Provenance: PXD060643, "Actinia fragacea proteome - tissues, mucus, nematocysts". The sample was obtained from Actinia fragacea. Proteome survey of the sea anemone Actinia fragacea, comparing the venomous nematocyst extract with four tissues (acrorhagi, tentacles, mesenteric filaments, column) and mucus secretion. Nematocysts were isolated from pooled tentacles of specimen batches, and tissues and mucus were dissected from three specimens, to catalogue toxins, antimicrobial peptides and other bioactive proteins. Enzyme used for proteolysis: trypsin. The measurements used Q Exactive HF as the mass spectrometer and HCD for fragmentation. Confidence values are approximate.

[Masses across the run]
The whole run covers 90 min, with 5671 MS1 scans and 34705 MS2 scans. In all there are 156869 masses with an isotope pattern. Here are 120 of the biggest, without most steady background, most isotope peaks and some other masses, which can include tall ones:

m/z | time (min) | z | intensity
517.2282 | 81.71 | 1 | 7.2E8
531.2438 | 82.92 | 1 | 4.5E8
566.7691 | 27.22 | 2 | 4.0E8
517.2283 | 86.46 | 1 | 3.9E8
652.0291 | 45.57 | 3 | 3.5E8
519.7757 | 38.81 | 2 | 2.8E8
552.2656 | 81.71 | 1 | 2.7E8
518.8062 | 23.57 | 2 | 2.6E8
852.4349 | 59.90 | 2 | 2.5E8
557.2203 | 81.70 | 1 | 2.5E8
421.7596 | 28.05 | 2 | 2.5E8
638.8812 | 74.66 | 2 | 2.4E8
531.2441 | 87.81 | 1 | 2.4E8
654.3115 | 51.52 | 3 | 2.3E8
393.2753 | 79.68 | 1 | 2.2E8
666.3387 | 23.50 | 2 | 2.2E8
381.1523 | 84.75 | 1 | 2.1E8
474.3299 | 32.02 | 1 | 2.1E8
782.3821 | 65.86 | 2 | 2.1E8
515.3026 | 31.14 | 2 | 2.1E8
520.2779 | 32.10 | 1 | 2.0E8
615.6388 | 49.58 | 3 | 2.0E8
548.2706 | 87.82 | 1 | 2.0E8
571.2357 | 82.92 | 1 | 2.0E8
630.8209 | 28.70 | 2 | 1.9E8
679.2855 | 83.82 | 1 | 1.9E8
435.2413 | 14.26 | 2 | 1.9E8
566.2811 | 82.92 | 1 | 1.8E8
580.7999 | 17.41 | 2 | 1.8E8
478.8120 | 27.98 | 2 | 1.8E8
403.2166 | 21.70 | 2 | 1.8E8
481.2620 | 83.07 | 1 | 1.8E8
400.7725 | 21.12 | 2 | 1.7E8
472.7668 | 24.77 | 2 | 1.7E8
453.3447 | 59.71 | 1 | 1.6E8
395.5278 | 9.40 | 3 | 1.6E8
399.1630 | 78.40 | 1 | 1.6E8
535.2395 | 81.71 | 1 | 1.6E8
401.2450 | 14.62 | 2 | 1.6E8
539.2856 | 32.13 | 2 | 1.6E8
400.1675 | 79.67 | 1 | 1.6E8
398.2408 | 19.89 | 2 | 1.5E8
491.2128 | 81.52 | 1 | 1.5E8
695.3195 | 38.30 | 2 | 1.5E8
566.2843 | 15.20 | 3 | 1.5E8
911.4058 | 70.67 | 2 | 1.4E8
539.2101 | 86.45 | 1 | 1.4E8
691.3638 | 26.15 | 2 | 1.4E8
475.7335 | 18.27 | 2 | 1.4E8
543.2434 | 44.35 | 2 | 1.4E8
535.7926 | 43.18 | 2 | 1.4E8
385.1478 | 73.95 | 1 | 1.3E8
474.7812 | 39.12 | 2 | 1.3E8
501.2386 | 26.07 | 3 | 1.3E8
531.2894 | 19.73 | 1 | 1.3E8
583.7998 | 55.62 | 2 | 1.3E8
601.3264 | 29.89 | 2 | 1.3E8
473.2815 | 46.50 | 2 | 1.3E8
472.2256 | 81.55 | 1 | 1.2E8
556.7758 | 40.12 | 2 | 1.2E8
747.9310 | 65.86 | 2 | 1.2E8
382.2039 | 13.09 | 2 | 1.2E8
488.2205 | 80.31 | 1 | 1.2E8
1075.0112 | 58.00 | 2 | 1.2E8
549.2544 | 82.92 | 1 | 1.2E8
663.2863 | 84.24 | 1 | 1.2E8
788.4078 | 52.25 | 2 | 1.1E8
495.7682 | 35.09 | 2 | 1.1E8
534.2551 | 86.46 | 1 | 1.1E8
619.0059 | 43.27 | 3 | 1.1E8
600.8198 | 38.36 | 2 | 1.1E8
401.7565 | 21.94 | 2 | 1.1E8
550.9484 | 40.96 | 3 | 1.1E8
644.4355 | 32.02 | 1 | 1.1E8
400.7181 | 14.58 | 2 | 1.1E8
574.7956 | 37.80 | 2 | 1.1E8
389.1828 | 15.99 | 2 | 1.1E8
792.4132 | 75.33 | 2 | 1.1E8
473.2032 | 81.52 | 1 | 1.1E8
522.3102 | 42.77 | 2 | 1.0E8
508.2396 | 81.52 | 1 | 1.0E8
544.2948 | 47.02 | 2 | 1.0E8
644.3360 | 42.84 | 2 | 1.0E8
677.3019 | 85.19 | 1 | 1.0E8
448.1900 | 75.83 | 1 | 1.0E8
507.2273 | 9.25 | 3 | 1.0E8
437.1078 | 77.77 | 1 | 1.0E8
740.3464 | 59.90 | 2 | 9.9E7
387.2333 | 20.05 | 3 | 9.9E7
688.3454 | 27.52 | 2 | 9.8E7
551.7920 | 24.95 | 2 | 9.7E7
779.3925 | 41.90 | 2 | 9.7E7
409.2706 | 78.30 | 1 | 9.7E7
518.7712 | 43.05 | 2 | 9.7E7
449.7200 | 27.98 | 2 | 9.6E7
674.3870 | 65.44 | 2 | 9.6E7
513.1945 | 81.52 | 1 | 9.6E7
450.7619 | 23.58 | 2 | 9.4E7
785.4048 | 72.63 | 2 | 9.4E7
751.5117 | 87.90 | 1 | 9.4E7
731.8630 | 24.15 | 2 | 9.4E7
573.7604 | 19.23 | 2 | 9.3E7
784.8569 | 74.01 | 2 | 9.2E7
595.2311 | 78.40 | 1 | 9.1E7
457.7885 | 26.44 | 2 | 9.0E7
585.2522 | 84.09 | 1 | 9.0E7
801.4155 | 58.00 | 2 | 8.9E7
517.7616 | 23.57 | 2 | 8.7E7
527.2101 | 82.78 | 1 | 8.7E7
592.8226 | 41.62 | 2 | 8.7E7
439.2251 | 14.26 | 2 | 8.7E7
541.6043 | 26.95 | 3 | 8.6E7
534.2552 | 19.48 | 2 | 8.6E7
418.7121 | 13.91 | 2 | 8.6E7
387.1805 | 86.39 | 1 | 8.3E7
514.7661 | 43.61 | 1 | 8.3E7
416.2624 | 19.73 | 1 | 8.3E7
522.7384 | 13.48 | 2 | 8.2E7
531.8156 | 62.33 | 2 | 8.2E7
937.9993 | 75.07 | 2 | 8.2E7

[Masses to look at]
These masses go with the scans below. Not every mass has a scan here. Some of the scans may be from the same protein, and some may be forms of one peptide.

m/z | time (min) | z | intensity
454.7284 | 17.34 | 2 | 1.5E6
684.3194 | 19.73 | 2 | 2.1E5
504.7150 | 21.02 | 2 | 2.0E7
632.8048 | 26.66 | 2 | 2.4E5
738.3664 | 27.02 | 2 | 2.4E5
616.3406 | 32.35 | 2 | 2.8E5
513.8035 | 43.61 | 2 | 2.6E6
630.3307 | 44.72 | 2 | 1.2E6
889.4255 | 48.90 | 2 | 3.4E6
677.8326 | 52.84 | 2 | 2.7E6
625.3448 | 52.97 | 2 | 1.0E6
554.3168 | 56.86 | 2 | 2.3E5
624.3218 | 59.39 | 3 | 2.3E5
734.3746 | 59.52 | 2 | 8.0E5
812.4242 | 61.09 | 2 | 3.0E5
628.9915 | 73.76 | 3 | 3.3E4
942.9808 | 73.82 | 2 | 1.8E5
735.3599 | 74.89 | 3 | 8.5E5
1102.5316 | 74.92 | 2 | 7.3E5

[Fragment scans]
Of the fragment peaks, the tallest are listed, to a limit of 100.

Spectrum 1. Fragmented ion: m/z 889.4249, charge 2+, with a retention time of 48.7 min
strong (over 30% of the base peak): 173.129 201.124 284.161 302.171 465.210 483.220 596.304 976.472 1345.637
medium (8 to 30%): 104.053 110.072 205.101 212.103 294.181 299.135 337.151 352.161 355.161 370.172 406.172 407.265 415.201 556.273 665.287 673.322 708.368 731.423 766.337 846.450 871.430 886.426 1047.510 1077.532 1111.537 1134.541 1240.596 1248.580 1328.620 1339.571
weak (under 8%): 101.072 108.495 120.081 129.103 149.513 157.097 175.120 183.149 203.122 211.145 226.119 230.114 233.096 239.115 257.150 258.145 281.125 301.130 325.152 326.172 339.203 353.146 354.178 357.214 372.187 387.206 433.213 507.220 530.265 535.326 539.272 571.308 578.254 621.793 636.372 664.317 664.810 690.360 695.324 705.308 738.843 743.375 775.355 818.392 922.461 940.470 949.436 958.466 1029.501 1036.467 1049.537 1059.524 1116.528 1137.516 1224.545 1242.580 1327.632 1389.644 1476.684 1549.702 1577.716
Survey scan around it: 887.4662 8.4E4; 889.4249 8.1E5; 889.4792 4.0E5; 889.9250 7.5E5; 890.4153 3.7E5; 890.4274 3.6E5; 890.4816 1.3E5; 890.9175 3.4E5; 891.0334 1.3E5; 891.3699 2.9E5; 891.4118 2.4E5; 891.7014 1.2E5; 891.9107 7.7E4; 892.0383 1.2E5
Ion assignments: no assignments
Possible sequences: none found

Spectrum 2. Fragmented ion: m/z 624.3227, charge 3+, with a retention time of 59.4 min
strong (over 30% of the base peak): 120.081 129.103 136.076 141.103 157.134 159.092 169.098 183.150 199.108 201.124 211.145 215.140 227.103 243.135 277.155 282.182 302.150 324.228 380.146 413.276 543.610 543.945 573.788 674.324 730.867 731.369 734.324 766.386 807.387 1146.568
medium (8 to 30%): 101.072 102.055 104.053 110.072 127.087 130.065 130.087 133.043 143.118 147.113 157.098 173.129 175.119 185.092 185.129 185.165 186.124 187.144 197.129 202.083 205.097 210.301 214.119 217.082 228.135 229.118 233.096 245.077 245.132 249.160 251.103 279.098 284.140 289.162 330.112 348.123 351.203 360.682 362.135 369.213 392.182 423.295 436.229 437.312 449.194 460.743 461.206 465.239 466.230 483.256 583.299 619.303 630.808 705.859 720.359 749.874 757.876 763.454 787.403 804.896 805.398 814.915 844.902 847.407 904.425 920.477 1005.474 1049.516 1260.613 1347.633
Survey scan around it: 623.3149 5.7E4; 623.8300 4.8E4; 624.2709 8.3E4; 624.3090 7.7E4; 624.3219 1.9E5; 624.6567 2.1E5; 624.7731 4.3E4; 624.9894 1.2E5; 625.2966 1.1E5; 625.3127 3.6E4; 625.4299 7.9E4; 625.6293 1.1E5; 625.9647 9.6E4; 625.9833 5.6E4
Ion assignments: a2 = 215.140, y9 = 1146.568, y9^2+ = 573.788, immonium F = 120.081, b2 = 243.135, y6 = 807.387, y14^3+ iso1 = 543.945, y14^3+ = 543.610, y11^2+ = 674.324, y12^2+ iso1 = 731.369, PAL internal = 282.182, y13^2+ = 766.386, y12^2+ = 730.867, y14^2+ = 814.915, y7 = 920.477, y4 = 583.299, y1 = 175.119, y5 = 720.359, PALSN internal = 483.256, immonium E = 102.055, immonium H = 110.072, y11 = 1347.633, y10^2+ = 630.808, y2 = 289.162, y5^2+ = 360.682, y3 = 436.229, PALS internal = 369.213, y8 = 1049.516, y7^2+ = 460.743, y10 = 1260.613, y13-17^2+ = 757.876
Possible sequences:
  LEPALSNPEISHFFNR (confidence 0.99)
Protein: Xaa-Pro dipeptidase (LOC116293104, A0A6P8HKP6, Actinia tenebrosa)

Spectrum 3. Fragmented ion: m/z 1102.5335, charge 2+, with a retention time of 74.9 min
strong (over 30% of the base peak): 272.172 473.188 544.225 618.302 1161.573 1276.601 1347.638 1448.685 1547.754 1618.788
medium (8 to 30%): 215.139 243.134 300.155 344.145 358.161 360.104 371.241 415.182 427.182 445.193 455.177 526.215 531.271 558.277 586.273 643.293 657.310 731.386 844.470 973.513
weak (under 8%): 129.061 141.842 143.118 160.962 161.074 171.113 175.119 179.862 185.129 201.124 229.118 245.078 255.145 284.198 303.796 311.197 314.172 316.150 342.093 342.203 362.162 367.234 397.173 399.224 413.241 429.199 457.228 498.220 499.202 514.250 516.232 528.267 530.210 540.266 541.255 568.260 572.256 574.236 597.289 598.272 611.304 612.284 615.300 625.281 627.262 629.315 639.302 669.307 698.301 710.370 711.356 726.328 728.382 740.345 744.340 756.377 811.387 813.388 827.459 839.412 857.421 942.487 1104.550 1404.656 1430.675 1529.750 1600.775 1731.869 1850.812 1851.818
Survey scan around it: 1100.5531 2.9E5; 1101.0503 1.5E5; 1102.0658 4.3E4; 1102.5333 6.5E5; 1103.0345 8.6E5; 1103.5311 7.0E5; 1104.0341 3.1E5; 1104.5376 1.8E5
Ion assignments: y13 = 1448.685, b4 = 473.188, y10 = 1161.573, y15 = 1618.788, y11 = 1276.601, y12 = 1347.638, y5 = 618.302, y14 = 1547.754, y2 = 272.172, b2 = 243.134, EDD internal = 360.104, a5 = 558.277, y6 = 731.386, DDIA internal = 415.182, b6 = 657.310, y7 = 844.470, DDI internal = 344.145, y8 = 973.513, DIA internal = 300.155, b3 = 358.161, b4-18 = 455.177, y4 = 531.271, b5 = 586.273, y3 = 371.241, a2 = 215.139, a4 = 445.193, b7 = 756.377, y1 = 175.119, y9 = 1104.550, EDD-18 internal = 342.093, DI internal = 229.118, a6 = 629.315, IA internal = 185.129, IAV internal = 284.198, y13-18 = 1430.675, DIAV internal = 399.224, VT internal = 201.124, AV internal = 171.113, y2-17 = 255.145, b5-18 = 568.260, b6-18 = 639.302, a7 = 728.382, y15-18 = 1600.775, AV-28 internal = 143.118, b8 = 857.421, y14-18 = 1529.750, b8-18 = 839.412, ED internal = 245.078, y16 = 1731.869
Possible sequences:
  IEDDIAVTADGMELLSC[Carbamidomethyl]VPR (confidence 0.99)
Protein: Xaa-Pro dipeptidase (LOC116293104, A0A6P8HKP6, Actinia tenebrosa)

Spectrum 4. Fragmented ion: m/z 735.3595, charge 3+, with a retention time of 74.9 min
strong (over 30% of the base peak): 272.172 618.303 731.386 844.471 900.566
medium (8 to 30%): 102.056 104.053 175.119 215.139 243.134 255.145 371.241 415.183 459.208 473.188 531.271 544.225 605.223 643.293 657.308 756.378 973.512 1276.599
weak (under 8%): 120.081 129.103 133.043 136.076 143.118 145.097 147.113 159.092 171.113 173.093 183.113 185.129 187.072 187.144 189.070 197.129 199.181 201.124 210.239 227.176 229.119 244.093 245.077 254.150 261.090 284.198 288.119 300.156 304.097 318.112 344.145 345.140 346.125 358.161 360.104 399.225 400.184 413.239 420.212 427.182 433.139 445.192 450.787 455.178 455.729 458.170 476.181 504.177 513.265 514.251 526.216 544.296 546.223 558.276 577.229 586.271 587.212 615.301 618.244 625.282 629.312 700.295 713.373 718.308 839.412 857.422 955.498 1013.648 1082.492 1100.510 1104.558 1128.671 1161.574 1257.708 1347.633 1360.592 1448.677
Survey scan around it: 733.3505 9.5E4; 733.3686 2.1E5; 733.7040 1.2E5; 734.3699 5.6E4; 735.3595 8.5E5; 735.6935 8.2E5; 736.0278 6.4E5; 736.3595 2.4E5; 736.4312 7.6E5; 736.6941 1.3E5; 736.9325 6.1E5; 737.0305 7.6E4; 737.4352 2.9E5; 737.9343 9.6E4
The same neutral mass as scan 3, in a different charge state and at about the same time. Shared peaks include that scan's y6, y7, y8, y9, y10, y11, y12 and y13.
Ion assignments: y5 = 618.303, y6 = 731.386, y2 = 272.172, y7 = 844.471, y4 = 531.271, y8 = 973.512, a2 = 215.139, b4 = 473.188, immonium M = 104.053, b2 = 243.134, b6 = 657.308, y1 = 175.119, y2-17 = 255.145, b7 = 756.378, y3 = 371.241, y11 = 1276.599, DDIA internal = 415.183, immonium E = 102.056, TAD internal = 288.119, DDI internal = 344.145, EDD internal = 360.104, y10 = 1161.574, b5 = 586.271, LL-28 internal = 199.181, b11 = 1100.510, y9 = 1104.558, TA internal = 173.093, a5 = 558.276, VT internal = 201.124, TADG internal = 345.140, b3 = 358.161, GME internal = 318.112, b4-18 = 455.178, DIA internal = 300.156, b13 = 1360.592, LL internal = 227.176, y8-18 = 955.498, IA internal = 185.129, ME internal = 261.090, DI internal = 229.119, DGME internal = 433.139, VP internal = 197.129, GM internal = 189.070, y12 = 1347.633, TA-28 internal = 145.097, b8 = 857.422, y6-18 = 713.373, AV-28 internal = 143.118, ADG internal = 244.093, immonium C(cam) = 133.043, b8-18 = 839.412, DIAV internal = 399.225, VT-18 internal = 183.113, y13 = 1448.677, DGM internal = 304.097, b11-18 = 1082.492, a6 = 629.312, AD internal = 187.072, a4 = 445.192, ED internal = 245.077, IAV internal = 284.198, AV internal = 171.113
Possible sequences:
  IEDDIAVTADGMELLSC[Carbamidomethyl]VPR (confidence 0.99)
Protein: Xaa-Pro dipeptidase (LOC116293104, A0A6P8HKP6, Actinia tenebrosa)

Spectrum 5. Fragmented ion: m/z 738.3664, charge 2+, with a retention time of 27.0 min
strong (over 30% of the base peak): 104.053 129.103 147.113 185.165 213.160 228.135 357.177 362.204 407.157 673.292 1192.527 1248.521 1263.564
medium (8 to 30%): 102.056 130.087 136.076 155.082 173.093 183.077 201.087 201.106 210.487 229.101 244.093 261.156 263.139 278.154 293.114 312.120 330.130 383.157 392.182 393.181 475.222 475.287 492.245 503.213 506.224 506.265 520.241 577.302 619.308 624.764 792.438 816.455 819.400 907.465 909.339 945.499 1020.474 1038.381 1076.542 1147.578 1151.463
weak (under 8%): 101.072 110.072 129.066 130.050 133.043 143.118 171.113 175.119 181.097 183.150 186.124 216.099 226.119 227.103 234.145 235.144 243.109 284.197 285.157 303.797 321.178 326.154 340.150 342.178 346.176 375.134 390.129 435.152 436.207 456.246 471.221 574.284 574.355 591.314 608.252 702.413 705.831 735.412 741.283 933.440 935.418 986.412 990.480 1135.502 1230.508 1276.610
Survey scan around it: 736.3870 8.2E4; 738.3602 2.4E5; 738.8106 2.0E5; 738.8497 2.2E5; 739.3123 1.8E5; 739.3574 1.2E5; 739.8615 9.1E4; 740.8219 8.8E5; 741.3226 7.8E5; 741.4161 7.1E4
Ion assignments: a2 = 185.165, b2 = 213.160, y12 = 1263.564, immonium M = 104.053, y1-18 = 129.103, y1 = 147.113, VAG internal = 228.135, y11 = 1192.527, AGD internal = 244.093, y3 = 393.181, y2 = 278.154, y5 = 577.302, y9 = 1020.474, y4 = 506.265, y1-17 = 130.087, y7 = 819.400, b5 = 456.246, y8 = 933.440, y10 = 1135.502, b3 = 284.197, immonium Q = 101.072
Possible sequences:
  IVAGDSNNQAIDMK (confidence 0.99)
Protein: Golgin subfamily A member 4-like isoform X1 (LOC116302960, A0A6P8IP34, Actinia tenebrosa)

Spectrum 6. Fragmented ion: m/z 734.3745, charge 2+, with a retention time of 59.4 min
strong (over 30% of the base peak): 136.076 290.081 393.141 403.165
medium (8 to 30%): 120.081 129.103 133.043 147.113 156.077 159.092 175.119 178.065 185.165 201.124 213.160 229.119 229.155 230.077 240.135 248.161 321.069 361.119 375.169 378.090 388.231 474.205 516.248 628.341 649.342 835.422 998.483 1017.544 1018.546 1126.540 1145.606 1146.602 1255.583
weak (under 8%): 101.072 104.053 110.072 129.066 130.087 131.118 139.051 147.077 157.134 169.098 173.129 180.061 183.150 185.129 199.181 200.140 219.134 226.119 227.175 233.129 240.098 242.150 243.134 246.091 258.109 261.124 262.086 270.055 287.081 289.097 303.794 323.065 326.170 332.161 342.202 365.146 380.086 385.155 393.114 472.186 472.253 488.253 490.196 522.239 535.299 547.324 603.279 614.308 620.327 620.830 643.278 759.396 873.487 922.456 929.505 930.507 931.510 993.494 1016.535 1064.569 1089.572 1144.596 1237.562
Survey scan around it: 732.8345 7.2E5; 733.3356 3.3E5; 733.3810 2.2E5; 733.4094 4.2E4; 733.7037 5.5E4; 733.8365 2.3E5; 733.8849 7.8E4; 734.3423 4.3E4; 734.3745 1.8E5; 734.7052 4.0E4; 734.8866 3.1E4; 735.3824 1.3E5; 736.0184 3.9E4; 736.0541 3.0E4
Ion assignments: immonium Y = 136.076, a2 = 185.165, y7 = 835.422, immonium W = 159.092, y8 = 998.483, y10 = 1255.583, b2 = 213.160, y6 = 649.342, immonium F = 120.081, y1 = 175.119, y9 = 1126.540, y4 = 388.231, immonium Q = 101.072, y5 = 535.299, b3 = 342.202
Possible sequences:
  LVEQYWNFGGVR (confidence 0.99)
Protein: Xaa-Pro dipeptidase (LOC116293104, A0A6P8HKP6, Actinia tenebrosa)

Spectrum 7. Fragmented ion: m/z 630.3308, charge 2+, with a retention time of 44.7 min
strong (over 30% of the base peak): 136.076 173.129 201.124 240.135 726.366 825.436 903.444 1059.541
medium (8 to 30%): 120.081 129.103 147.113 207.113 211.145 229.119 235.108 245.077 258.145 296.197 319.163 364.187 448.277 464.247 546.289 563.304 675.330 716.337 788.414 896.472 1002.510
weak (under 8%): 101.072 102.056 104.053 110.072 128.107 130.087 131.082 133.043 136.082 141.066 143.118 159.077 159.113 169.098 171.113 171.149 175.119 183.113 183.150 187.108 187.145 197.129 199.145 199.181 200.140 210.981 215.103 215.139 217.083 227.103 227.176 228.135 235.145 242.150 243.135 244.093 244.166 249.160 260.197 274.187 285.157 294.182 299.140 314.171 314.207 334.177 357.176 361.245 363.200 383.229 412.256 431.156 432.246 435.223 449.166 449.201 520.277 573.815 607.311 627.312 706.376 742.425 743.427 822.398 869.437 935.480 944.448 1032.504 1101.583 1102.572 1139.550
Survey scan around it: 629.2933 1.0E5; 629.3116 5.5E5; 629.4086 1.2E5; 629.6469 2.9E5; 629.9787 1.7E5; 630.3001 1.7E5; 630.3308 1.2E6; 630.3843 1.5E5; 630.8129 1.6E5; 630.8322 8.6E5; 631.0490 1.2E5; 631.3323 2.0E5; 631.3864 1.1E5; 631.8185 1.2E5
Ion assignments: a2 = 173.129, immonium Y = 136.076, b2 = 201.124, y6 = 726.366, y7 = 825.436, y9 = 1059.541, y8 = 896.472, y1-18 = 129.103, YA internal = 235.108, YA-28 internal = 207.113, y1 = 147.113, b3 = 364.187, y4 = 448.277, y5 = 563.304, TI internal = 215.139, YAV internal = 334.177, b4 = 435.223, y1-17 = 130.087, y2 = 260.197, AV-28 internal = 143.118, AV internal = 171.113, y3 = 361.245, b2-18 = 183.113, TI-28 internal = 187.145, TI-18 internal = 197.129, AVYD internal = 449.201
Possible sequences:
  SIYAVYDSTIK (confidence 0.99)
Protein: Lysosome membrane protein 2-like (LOC116293645, A0A6P8HPG7, Actinia tenebrosa)

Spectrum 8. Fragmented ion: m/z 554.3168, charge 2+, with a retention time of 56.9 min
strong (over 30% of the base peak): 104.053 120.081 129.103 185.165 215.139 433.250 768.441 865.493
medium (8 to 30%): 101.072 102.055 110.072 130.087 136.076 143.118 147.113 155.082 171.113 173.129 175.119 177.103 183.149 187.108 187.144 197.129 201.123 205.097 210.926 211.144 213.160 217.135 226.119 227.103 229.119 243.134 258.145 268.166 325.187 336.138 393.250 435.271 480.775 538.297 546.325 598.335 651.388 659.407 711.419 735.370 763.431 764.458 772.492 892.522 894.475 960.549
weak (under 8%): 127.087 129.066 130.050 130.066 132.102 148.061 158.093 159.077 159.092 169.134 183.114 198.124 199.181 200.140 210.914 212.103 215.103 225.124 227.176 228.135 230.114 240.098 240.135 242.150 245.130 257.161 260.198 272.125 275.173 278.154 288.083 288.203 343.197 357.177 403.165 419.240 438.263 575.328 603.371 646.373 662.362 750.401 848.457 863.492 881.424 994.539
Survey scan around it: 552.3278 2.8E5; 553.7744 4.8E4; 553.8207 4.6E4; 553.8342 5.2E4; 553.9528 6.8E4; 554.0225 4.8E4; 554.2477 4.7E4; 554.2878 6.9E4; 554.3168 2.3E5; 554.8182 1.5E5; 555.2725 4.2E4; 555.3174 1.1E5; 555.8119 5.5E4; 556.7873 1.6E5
Ion assignments: immonium F = 120.081, y7 = 865.493, a2 = 215.139, y6 = 768.441, y7^2+ = 433.250, y4 = 598.335, immonium Y = 136.076, y1 = 175.119, b2 = 243.134, immonium E = 102.055, y5 = 711.419, PGI internal = 268.166, y3 = 435.271, b2-18 = 225.124, y1-17 = 158.093, y2 = 288.203, y8 = 994.539
Possible sequences:
  IEPGIYFIR (confidence 0.99)
Protein: Xaa-Pro dipeptidase (LOC116293104, A0A6P8HKP6, Actinia tenebrosa)

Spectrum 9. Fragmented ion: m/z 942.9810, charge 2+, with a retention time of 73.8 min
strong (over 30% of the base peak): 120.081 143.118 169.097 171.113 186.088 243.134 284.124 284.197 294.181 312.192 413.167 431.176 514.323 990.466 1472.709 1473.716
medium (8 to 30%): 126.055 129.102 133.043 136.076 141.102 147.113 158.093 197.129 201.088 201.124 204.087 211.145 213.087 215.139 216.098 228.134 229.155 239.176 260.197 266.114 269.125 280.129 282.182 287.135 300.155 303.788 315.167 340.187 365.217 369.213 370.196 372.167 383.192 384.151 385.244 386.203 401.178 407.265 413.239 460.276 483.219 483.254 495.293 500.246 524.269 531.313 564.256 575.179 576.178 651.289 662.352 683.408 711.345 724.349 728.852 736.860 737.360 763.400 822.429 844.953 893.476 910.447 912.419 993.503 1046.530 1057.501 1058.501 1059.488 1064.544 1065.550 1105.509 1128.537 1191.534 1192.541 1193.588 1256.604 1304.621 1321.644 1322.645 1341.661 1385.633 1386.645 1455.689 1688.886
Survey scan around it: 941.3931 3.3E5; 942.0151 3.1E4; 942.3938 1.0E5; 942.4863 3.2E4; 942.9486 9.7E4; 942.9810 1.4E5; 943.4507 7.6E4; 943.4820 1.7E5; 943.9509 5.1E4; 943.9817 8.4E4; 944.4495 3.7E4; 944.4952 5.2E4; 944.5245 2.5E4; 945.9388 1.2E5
Ion assignments: b2 = 171.113, b3 = 284.197, y13 iso1 = 1473.716, y13 = 1472.709, y8 = 990.466, a2 = 143.118, immonium F = 120.081, y5 = 651.289, y13^2+ iso1 = 737.360, y10 iso1 = 1192.541, y10 = 1191.534, b4 = 413.239, y13-17 = 1455.689, PAL internal = 282.182, y13^2+ = 736.860, y4 = 564.256, a4 = 385.244, y11 = 1304.621, PALS internal = 369.213, PEISHF internal = 711.345, LSN internal = 315.167, y2 = 280.129, SHF internal = 372.167, LEP internal = 340.187, PALSN internal = 483.254, ALSN internal = 386.203
Possible sequences:
  AVLEPALSNPEISHFFN (confidence 0.99)
Protein: Xaa-Pro dipeptidase (LOC116293104, A0A6P8HKP6, Actinia tenebrosa)

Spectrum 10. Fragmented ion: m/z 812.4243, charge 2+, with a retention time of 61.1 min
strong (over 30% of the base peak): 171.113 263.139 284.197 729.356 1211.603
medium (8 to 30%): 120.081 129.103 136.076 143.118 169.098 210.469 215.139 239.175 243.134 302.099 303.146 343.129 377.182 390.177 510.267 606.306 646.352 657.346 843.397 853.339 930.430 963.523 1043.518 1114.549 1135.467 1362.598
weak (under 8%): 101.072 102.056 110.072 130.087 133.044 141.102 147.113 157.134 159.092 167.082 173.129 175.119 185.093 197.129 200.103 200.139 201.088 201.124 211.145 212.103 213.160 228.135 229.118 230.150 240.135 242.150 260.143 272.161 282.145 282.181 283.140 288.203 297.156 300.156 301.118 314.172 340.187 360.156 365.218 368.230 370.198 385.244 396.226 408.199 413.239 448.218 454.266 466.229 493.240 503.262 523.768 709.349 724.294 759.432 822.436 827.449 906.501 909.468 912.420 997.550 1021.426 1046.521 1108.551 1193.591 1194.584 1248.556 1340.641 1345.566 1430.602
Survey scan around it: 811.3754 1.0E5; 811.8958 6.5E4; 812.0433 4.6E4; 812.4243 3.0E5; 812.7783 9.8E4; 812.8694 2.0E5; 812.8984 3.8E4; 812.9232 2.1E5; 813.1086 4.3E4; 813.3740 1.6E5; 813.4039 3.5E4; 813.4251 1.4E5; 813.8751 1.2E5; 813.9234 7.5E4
Compared with scan 9, the neutral mass is about 261.11 Da lighter. Recurring here: that scan's b2, b3 and b4. Moved by the same mass: that scan's y4 to 303.146 (y2 here), y5 to 390.177 (y3 here), y8 to 729.356 (y6 here), y10 to 930.430 (y8 here), y11 to 1043.518 (y9 here).
Ion assignments: y11 = 1211.603, b2 = 171.113, b3 = 284.197, y6 = 729.356, y11^2+ = 606.306, a2 = 143.118, y8 = 930.430, immonium F = 120.081, y3 = 390.177, y9 = 1043.518, y10 = 1114.549, y7 = 843.397, y2 = 303.146, immonium H = 110.072, b4 = 413.239, PAL internal = 282.181, immonium E = 102.056, y11-17 = 1194.584, y12 = 1340.641, a4 = 385.244, y11-18 = 1193.591, y4 = 503.262, LEP internal = 340.187, ALS internal = 272.161, y8-18 = 912.420
Possible sequences:
  AVLEPALSNPEISHF (confidence 0.99)
Protein: Xaa-Pro dipeptidase (LOC116293104, A0A6P8HKP6, Actinia tenebrosa)

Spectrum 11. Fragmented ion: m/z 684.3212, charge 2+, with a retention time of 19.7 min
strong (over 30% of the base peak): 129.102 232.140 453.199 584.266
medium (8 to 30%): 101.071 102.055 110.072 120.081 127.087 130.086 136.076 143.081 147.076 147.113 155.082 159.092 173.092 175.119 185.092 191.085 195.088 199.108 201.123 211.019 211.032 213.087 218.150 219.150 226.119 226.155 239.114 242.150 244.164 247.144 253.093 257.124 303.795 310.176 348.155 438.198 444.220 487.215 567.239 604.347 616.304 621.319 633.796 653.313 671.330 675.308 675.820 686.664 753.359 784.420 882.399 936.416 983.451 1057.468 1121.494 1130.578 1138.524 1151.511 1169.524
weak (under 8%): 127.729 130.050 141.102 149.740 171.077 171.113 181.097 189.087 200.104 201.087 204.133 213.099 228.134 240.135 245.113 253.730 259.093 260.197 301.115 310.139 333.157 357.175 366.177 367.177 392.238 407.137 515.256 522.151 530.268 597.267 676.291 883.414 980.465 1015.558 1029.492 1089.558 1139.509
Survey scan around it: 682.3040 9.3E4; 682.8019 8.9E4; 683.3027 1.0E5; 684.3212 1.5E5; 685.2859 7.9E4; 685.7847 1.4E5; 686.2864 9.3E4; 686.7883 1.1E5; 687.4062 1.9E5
Ion assignments: y2 = 232.140, immonium H = 110.072, y9 = 983.451, y7 = 753.359, precursor-18^2+ = 675.308, b2 = 199.108, immonium W = 159.092, y11^2+ = 633.796, y6 = 616.304, immonium E = 102.055, y10 = 1169.524, y8 = 882.399, y4 = 444.220, y10-18 = 1151.511, y1 = 175.119, b3-18 = 367.177, b2-18 = 181.097, y5 = 515.256, b11^2+ = 597.267, a2 = 171.113
Possible sequences:
  TPWTEHTAPDGR (confidence 0.99)
Protein: Pre-mRNA-processing factor 40 homolog B-like (LOC116307888, A0A6P8JBK3, Actinia tenebrosa)

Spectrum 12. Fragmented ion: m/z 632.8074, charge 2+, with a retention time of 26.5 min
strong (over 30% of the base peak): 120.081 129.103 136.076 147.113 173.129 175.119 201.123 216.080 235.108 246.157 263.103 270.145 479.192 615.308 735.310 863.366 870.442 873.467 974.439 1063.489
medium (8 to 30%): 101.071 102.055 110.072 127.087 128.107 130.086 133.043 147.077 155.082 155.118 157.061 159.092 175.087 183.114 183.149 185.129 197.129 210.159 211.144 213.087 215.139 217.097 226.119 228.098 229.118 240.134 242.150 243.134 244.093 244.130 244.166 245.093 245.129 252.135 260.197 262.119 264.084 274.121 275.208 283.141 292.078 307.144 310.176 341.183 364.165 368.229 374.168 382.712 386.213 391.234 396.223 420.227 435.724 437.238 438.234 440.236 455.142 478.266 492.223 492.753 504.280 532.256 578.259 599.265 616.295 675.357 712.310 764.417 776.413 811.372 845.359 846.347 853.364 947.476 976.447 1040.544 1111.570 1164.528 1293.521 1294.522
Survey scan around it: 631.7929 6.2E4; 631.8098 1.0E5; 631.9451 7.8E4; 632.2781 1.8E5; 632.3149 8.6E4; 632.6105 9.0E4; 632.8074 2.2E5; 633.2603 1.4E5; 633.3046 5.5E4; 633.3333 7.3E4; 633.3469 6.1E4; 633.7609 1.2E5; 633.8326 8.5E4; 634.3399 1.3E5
Ion assignments: a2 = 173.129, y1 = 175.119, y9 = 1063.489, y2 = 246.157, y7 = 863.366, b2 = 201.123, b3-18 = 270.145, y6 = 735.310, immonium E = 102.055, immonium Q = 101.071, b2-18 = 183.114, y7-17 = 846.347, y8 = 976.447, y9^2+ = 532.256, y10 = 1164.528, y7-18 = 845.359, y4 = 492.223
Possible sequences:
  VTSIQNEMDAR at M+1 (confidence 0.99)
Protein: Golgin subfamily A member 4-like isoform X1 (LOC116302960, A0A6P8IP34, Actinia tenebrosa)

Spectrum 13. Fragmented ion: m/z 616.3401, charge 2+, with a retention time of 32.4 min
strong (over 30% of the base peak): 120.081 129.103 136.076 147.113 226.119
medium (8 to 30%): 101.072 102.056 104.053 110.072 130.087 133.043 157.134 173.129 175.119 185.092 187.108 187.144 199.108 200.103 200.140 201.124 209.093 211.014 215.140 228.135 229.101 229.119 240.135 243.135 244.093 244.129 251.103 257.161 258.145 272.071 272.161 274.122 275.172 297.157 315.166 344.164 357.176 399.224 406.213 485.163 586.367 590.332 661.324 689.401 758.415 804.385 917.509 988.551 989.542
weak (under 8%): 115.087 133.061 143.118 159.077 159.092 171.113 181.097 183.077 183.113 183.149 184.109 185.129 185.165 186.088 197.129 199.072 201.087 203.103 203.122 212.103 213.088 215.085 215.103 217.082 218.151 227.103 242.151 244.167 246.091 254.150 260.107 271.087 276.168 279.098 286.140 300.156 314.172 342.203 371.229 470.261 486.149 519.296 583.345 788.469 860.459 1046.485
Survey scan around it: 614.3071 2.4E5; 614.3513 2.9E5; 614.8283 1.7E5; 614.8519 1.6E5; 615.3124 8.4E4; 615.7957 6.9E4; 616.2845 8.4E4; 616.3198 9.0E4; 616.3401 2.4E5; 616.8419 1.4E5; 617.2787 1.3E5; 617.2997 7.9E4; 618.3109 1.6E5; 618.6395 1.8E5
Ion assignments: y1-18 = 129.103, y1 = 147.113, b2-18 = 226.119, immonium M = 104.053, y2-17 = 258.145, immonium Q = 101.072, y1-17 = 130.087, y3 = 406.213, y9 = 988.551, immonium E = 102.056, b2 = 244.129, y2 = 275.172, y8 = 917.509, y6 = 689.401, y5 = 590.332, b3 = 315.166, b3-18 = 297.157, AEVV internal = 399.224, y2-18 = 257.161, AEV internal = 300.156, y4 = 519.296, y7 = 788.469, b2-17 = 227.103
Possible sequences:
  DKAEVVALMQK (confidence 0.99)
Protein: Golgin subfamily A member 4-like isoform X1 (LOC116302960, A0A6P8IP34, Actinia tenebrosa)

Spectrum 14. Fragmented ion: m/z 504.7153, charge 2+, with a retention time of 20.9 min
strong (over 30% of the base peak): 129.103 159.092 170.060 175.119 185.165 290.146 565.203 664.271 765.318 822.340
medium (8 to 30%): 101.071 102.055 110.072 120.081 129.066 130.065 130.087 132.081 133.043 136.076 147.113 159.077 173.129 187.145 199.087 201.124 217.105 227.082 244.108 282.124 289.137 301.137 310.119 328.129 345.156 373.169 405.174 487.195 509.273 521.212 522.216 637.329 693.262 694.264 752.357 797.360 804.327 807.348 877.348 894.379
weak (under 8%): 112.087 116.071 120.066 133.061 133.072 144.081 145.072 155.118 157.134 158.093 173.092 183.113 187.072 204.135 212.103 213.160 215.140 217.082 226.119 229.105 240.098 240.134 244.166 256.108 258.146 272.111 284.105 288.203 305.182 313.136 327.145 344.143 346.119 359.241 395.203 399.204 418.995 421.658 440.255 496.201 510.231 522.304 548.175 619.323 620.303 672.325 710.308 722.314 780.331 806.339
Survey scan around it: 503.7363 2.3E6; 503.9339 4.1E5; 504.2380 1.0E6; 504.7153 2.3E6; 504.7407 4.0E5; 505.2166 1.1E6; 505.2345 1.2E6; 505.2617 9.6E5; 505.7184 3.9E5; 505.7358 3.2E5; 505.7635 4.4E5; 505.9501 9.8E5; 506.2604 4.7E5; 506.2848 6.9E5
Ion assignments: immonium W = 159.092, y7 = 822.340, y2 = 290.146, y1 = 175.119, y4 = 565.203, y5 = 664.271, y6 = 765.318, immonium C(cam) = 133.043, y7-18 = 804.327, b2 = 244.108, b3 = 345.156, y3 = 405.174, y4-17 = 548.175, y1-17 = 158.093, GTV-18 internal = 240.134, b3-18 = 327.145, GTV internal = 258.146, immonium R-17 = 112.087, precursor-17^2+ = 496.201
Possible sequences:
  WGTVC[Carbamidomethyl]DDR (confidence 0.99)
Protein: Deleted in malignant brain tumors 1 protein-like isoform X1 (LOC116300431, A0A6P8IAJ2, Actinia tenebrosa)

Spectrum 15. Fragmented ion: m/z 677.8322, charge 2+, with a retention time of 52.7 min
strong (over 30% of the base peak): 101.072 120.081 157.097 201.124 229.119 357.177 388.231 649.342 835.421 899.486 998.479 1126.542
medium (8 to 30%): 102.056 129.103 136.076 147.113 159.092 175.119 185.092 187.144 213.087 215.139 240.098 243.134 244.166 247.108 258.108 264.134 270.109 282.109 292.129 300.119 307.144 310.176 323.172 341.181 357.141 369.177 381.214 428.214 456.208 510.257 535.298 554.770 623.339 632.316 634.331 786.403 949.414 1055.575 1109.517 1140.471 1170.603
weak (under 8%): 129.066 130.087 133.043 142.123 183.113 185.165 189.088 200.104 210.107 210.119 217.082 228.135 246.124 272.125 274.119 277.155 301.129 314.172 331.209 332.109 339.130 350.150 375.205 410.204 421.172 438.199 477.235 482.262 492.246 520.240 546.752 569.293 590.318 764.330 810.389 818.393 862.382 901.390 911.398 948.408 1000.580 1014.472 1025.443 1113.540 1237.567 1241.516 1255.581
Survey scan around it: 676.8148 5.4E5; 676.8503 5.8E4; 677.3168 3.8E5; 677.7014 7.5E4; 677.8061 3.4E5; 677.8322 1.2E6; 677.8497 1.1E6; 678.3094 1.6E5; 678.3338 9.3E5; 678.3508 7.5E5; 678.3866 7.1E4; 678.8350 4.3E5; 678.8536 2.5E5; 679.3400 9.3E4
Relative to scan 6, this peptide measures about 113.08 Da lighter. Shared peaks include scan 6's y1, y4, y5, y6, y7, y8, y9 and y10. Shifted by that mass: scan 6's b3 to 229.119 (b2 here).
Ion assignments: y7 = 835.421, y8 = 998.479, y6 = 649.342, a2 = 201.124, immonium F = 120.081, b2 = 229.119, y9 = 1126.542, immonium Q = 101.072, GV internal = 157.097, b3 = 357.177, y4 = 388.231, immonium Y = 136.076, y5 = 535.298, immonium W = 159.092, GV-28 internal = 129.103, QY internal = 292.129, EQ internal = 258.108, y1 = 175.119, y9-17 = 1109.517, QY-28 internal = 264.134, immonium E = 102.056, b7-18 = 949.414, EQ-18 internal = 240.098, y6-17 = 632.316, a4 = 492.246, y10 = 1255.581, y3 = 331.209, y7-17 = 818.393, YW internal = 350.150, WN internal = 301.129, EQY internal = 421.172, b4 = 520.240, y10-18 = 1237.567
Possible sequences:
  VEQYWNFGGVR (confidence 0.99)
Protein: Xaa-Pro dipeptidase (LOC116293104, A0A6P8HKP6, Actinia tenebrosa)

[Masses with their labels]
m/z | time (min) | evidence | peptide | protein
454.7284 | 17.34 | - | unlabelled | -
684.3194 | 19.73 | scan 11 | TPWTEHTAPDGR | Pre-mRNA-processing factor 40 homolog B-like (A0A6P8JBK3)
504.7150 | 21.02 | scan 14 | WGTVC[Carbamidomethyl]DDR | Deleted in malignant brain tumors 1 protein-like isoform X1 (A0A6P8IAJ2)
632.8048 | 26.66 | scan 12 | VTSIQNEMDAR at M+1 | Golgin subfamily A member 4-like isoform X1 (A0A6P8IP34)
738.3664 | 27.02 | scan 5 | IVAGDSNNQAIDMK | Golgin subfamily A member 4-like isoform X1 (A0A6P8IP34)
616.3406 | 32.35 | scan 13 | DKAEVVALMQK | Golgin subfamily A member 4-like isoform X1 (A0A6P8IP34)
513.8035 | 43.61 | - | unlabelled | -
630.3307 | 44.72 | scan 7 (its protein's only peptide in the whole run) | SIYAVYDSTIK | Lysosome membrane protein 2-like (A0A6P8HPG7) (rests on one peptide)
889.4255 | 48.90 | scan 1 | unlabelled | -
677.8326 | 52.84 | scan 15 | VEQYWNFGGVR | Xaa-Pro dipeptidase (A0A6P8HKP6)
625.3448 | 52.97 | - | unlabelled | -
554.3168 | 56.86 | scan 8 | IEPGIYFIR | Xaa-Pro dipeptidase (A0A6P8HKP6)
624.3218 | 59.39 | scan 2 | LEPALSNPEISHFFNR | Xaa-Pro dipeptidase (A0A6P8HKP6)
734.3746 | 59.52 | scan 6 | LVEQYWNFGGVR | Xaa-Pro dipeptidase (A0A6P8HKP6)
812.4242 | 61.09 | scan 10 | AVLEPALSNPEISHF | Xaa-Pro dipeptidase (A0A6P8HKP6)
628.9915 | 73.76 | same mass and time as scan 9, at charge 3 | AVLEPALSNPEISHFFN | Xaa-Pro dipeptidase (A0A6P8HKP6)
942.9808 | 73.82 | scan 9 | AVLEPALSNPEISHFFN | Xaa-Pro dipeptidase (A0A6P8HKP6)
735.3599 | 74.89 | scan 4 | IEDDIAVTADGMELLSC[Carbamidomethyl]VPR | Xaa-Pro dipeptidase (A0A6P8HKP6)
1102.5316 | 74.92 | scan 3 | IEDDIAVTADGMELLSC[Carbamidomethyl]VPR | Xaa-Pro dipeptidase (A0A6P8HKP6)

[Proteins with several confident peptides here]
- Scans 2, 3, 4, 6, 8, 9, 10 and 15: 7 peptides of Xaa-Pro dipeptidase (LOC116293104, A0A6P8HKP6, Actinia tenebrosa). These scans cover residues 410-436 and 438-469 of its 495 residues.
- Scans 5, 12 and 13: 3 peptides of Golgin subfamily A member 4-like isoform X1 (LOC116302960, A0A6P8IP34, Actinia tenebrosa). These scans cover residues 442-452, 1214-1224 and 1762-1775 of its 2347 residues.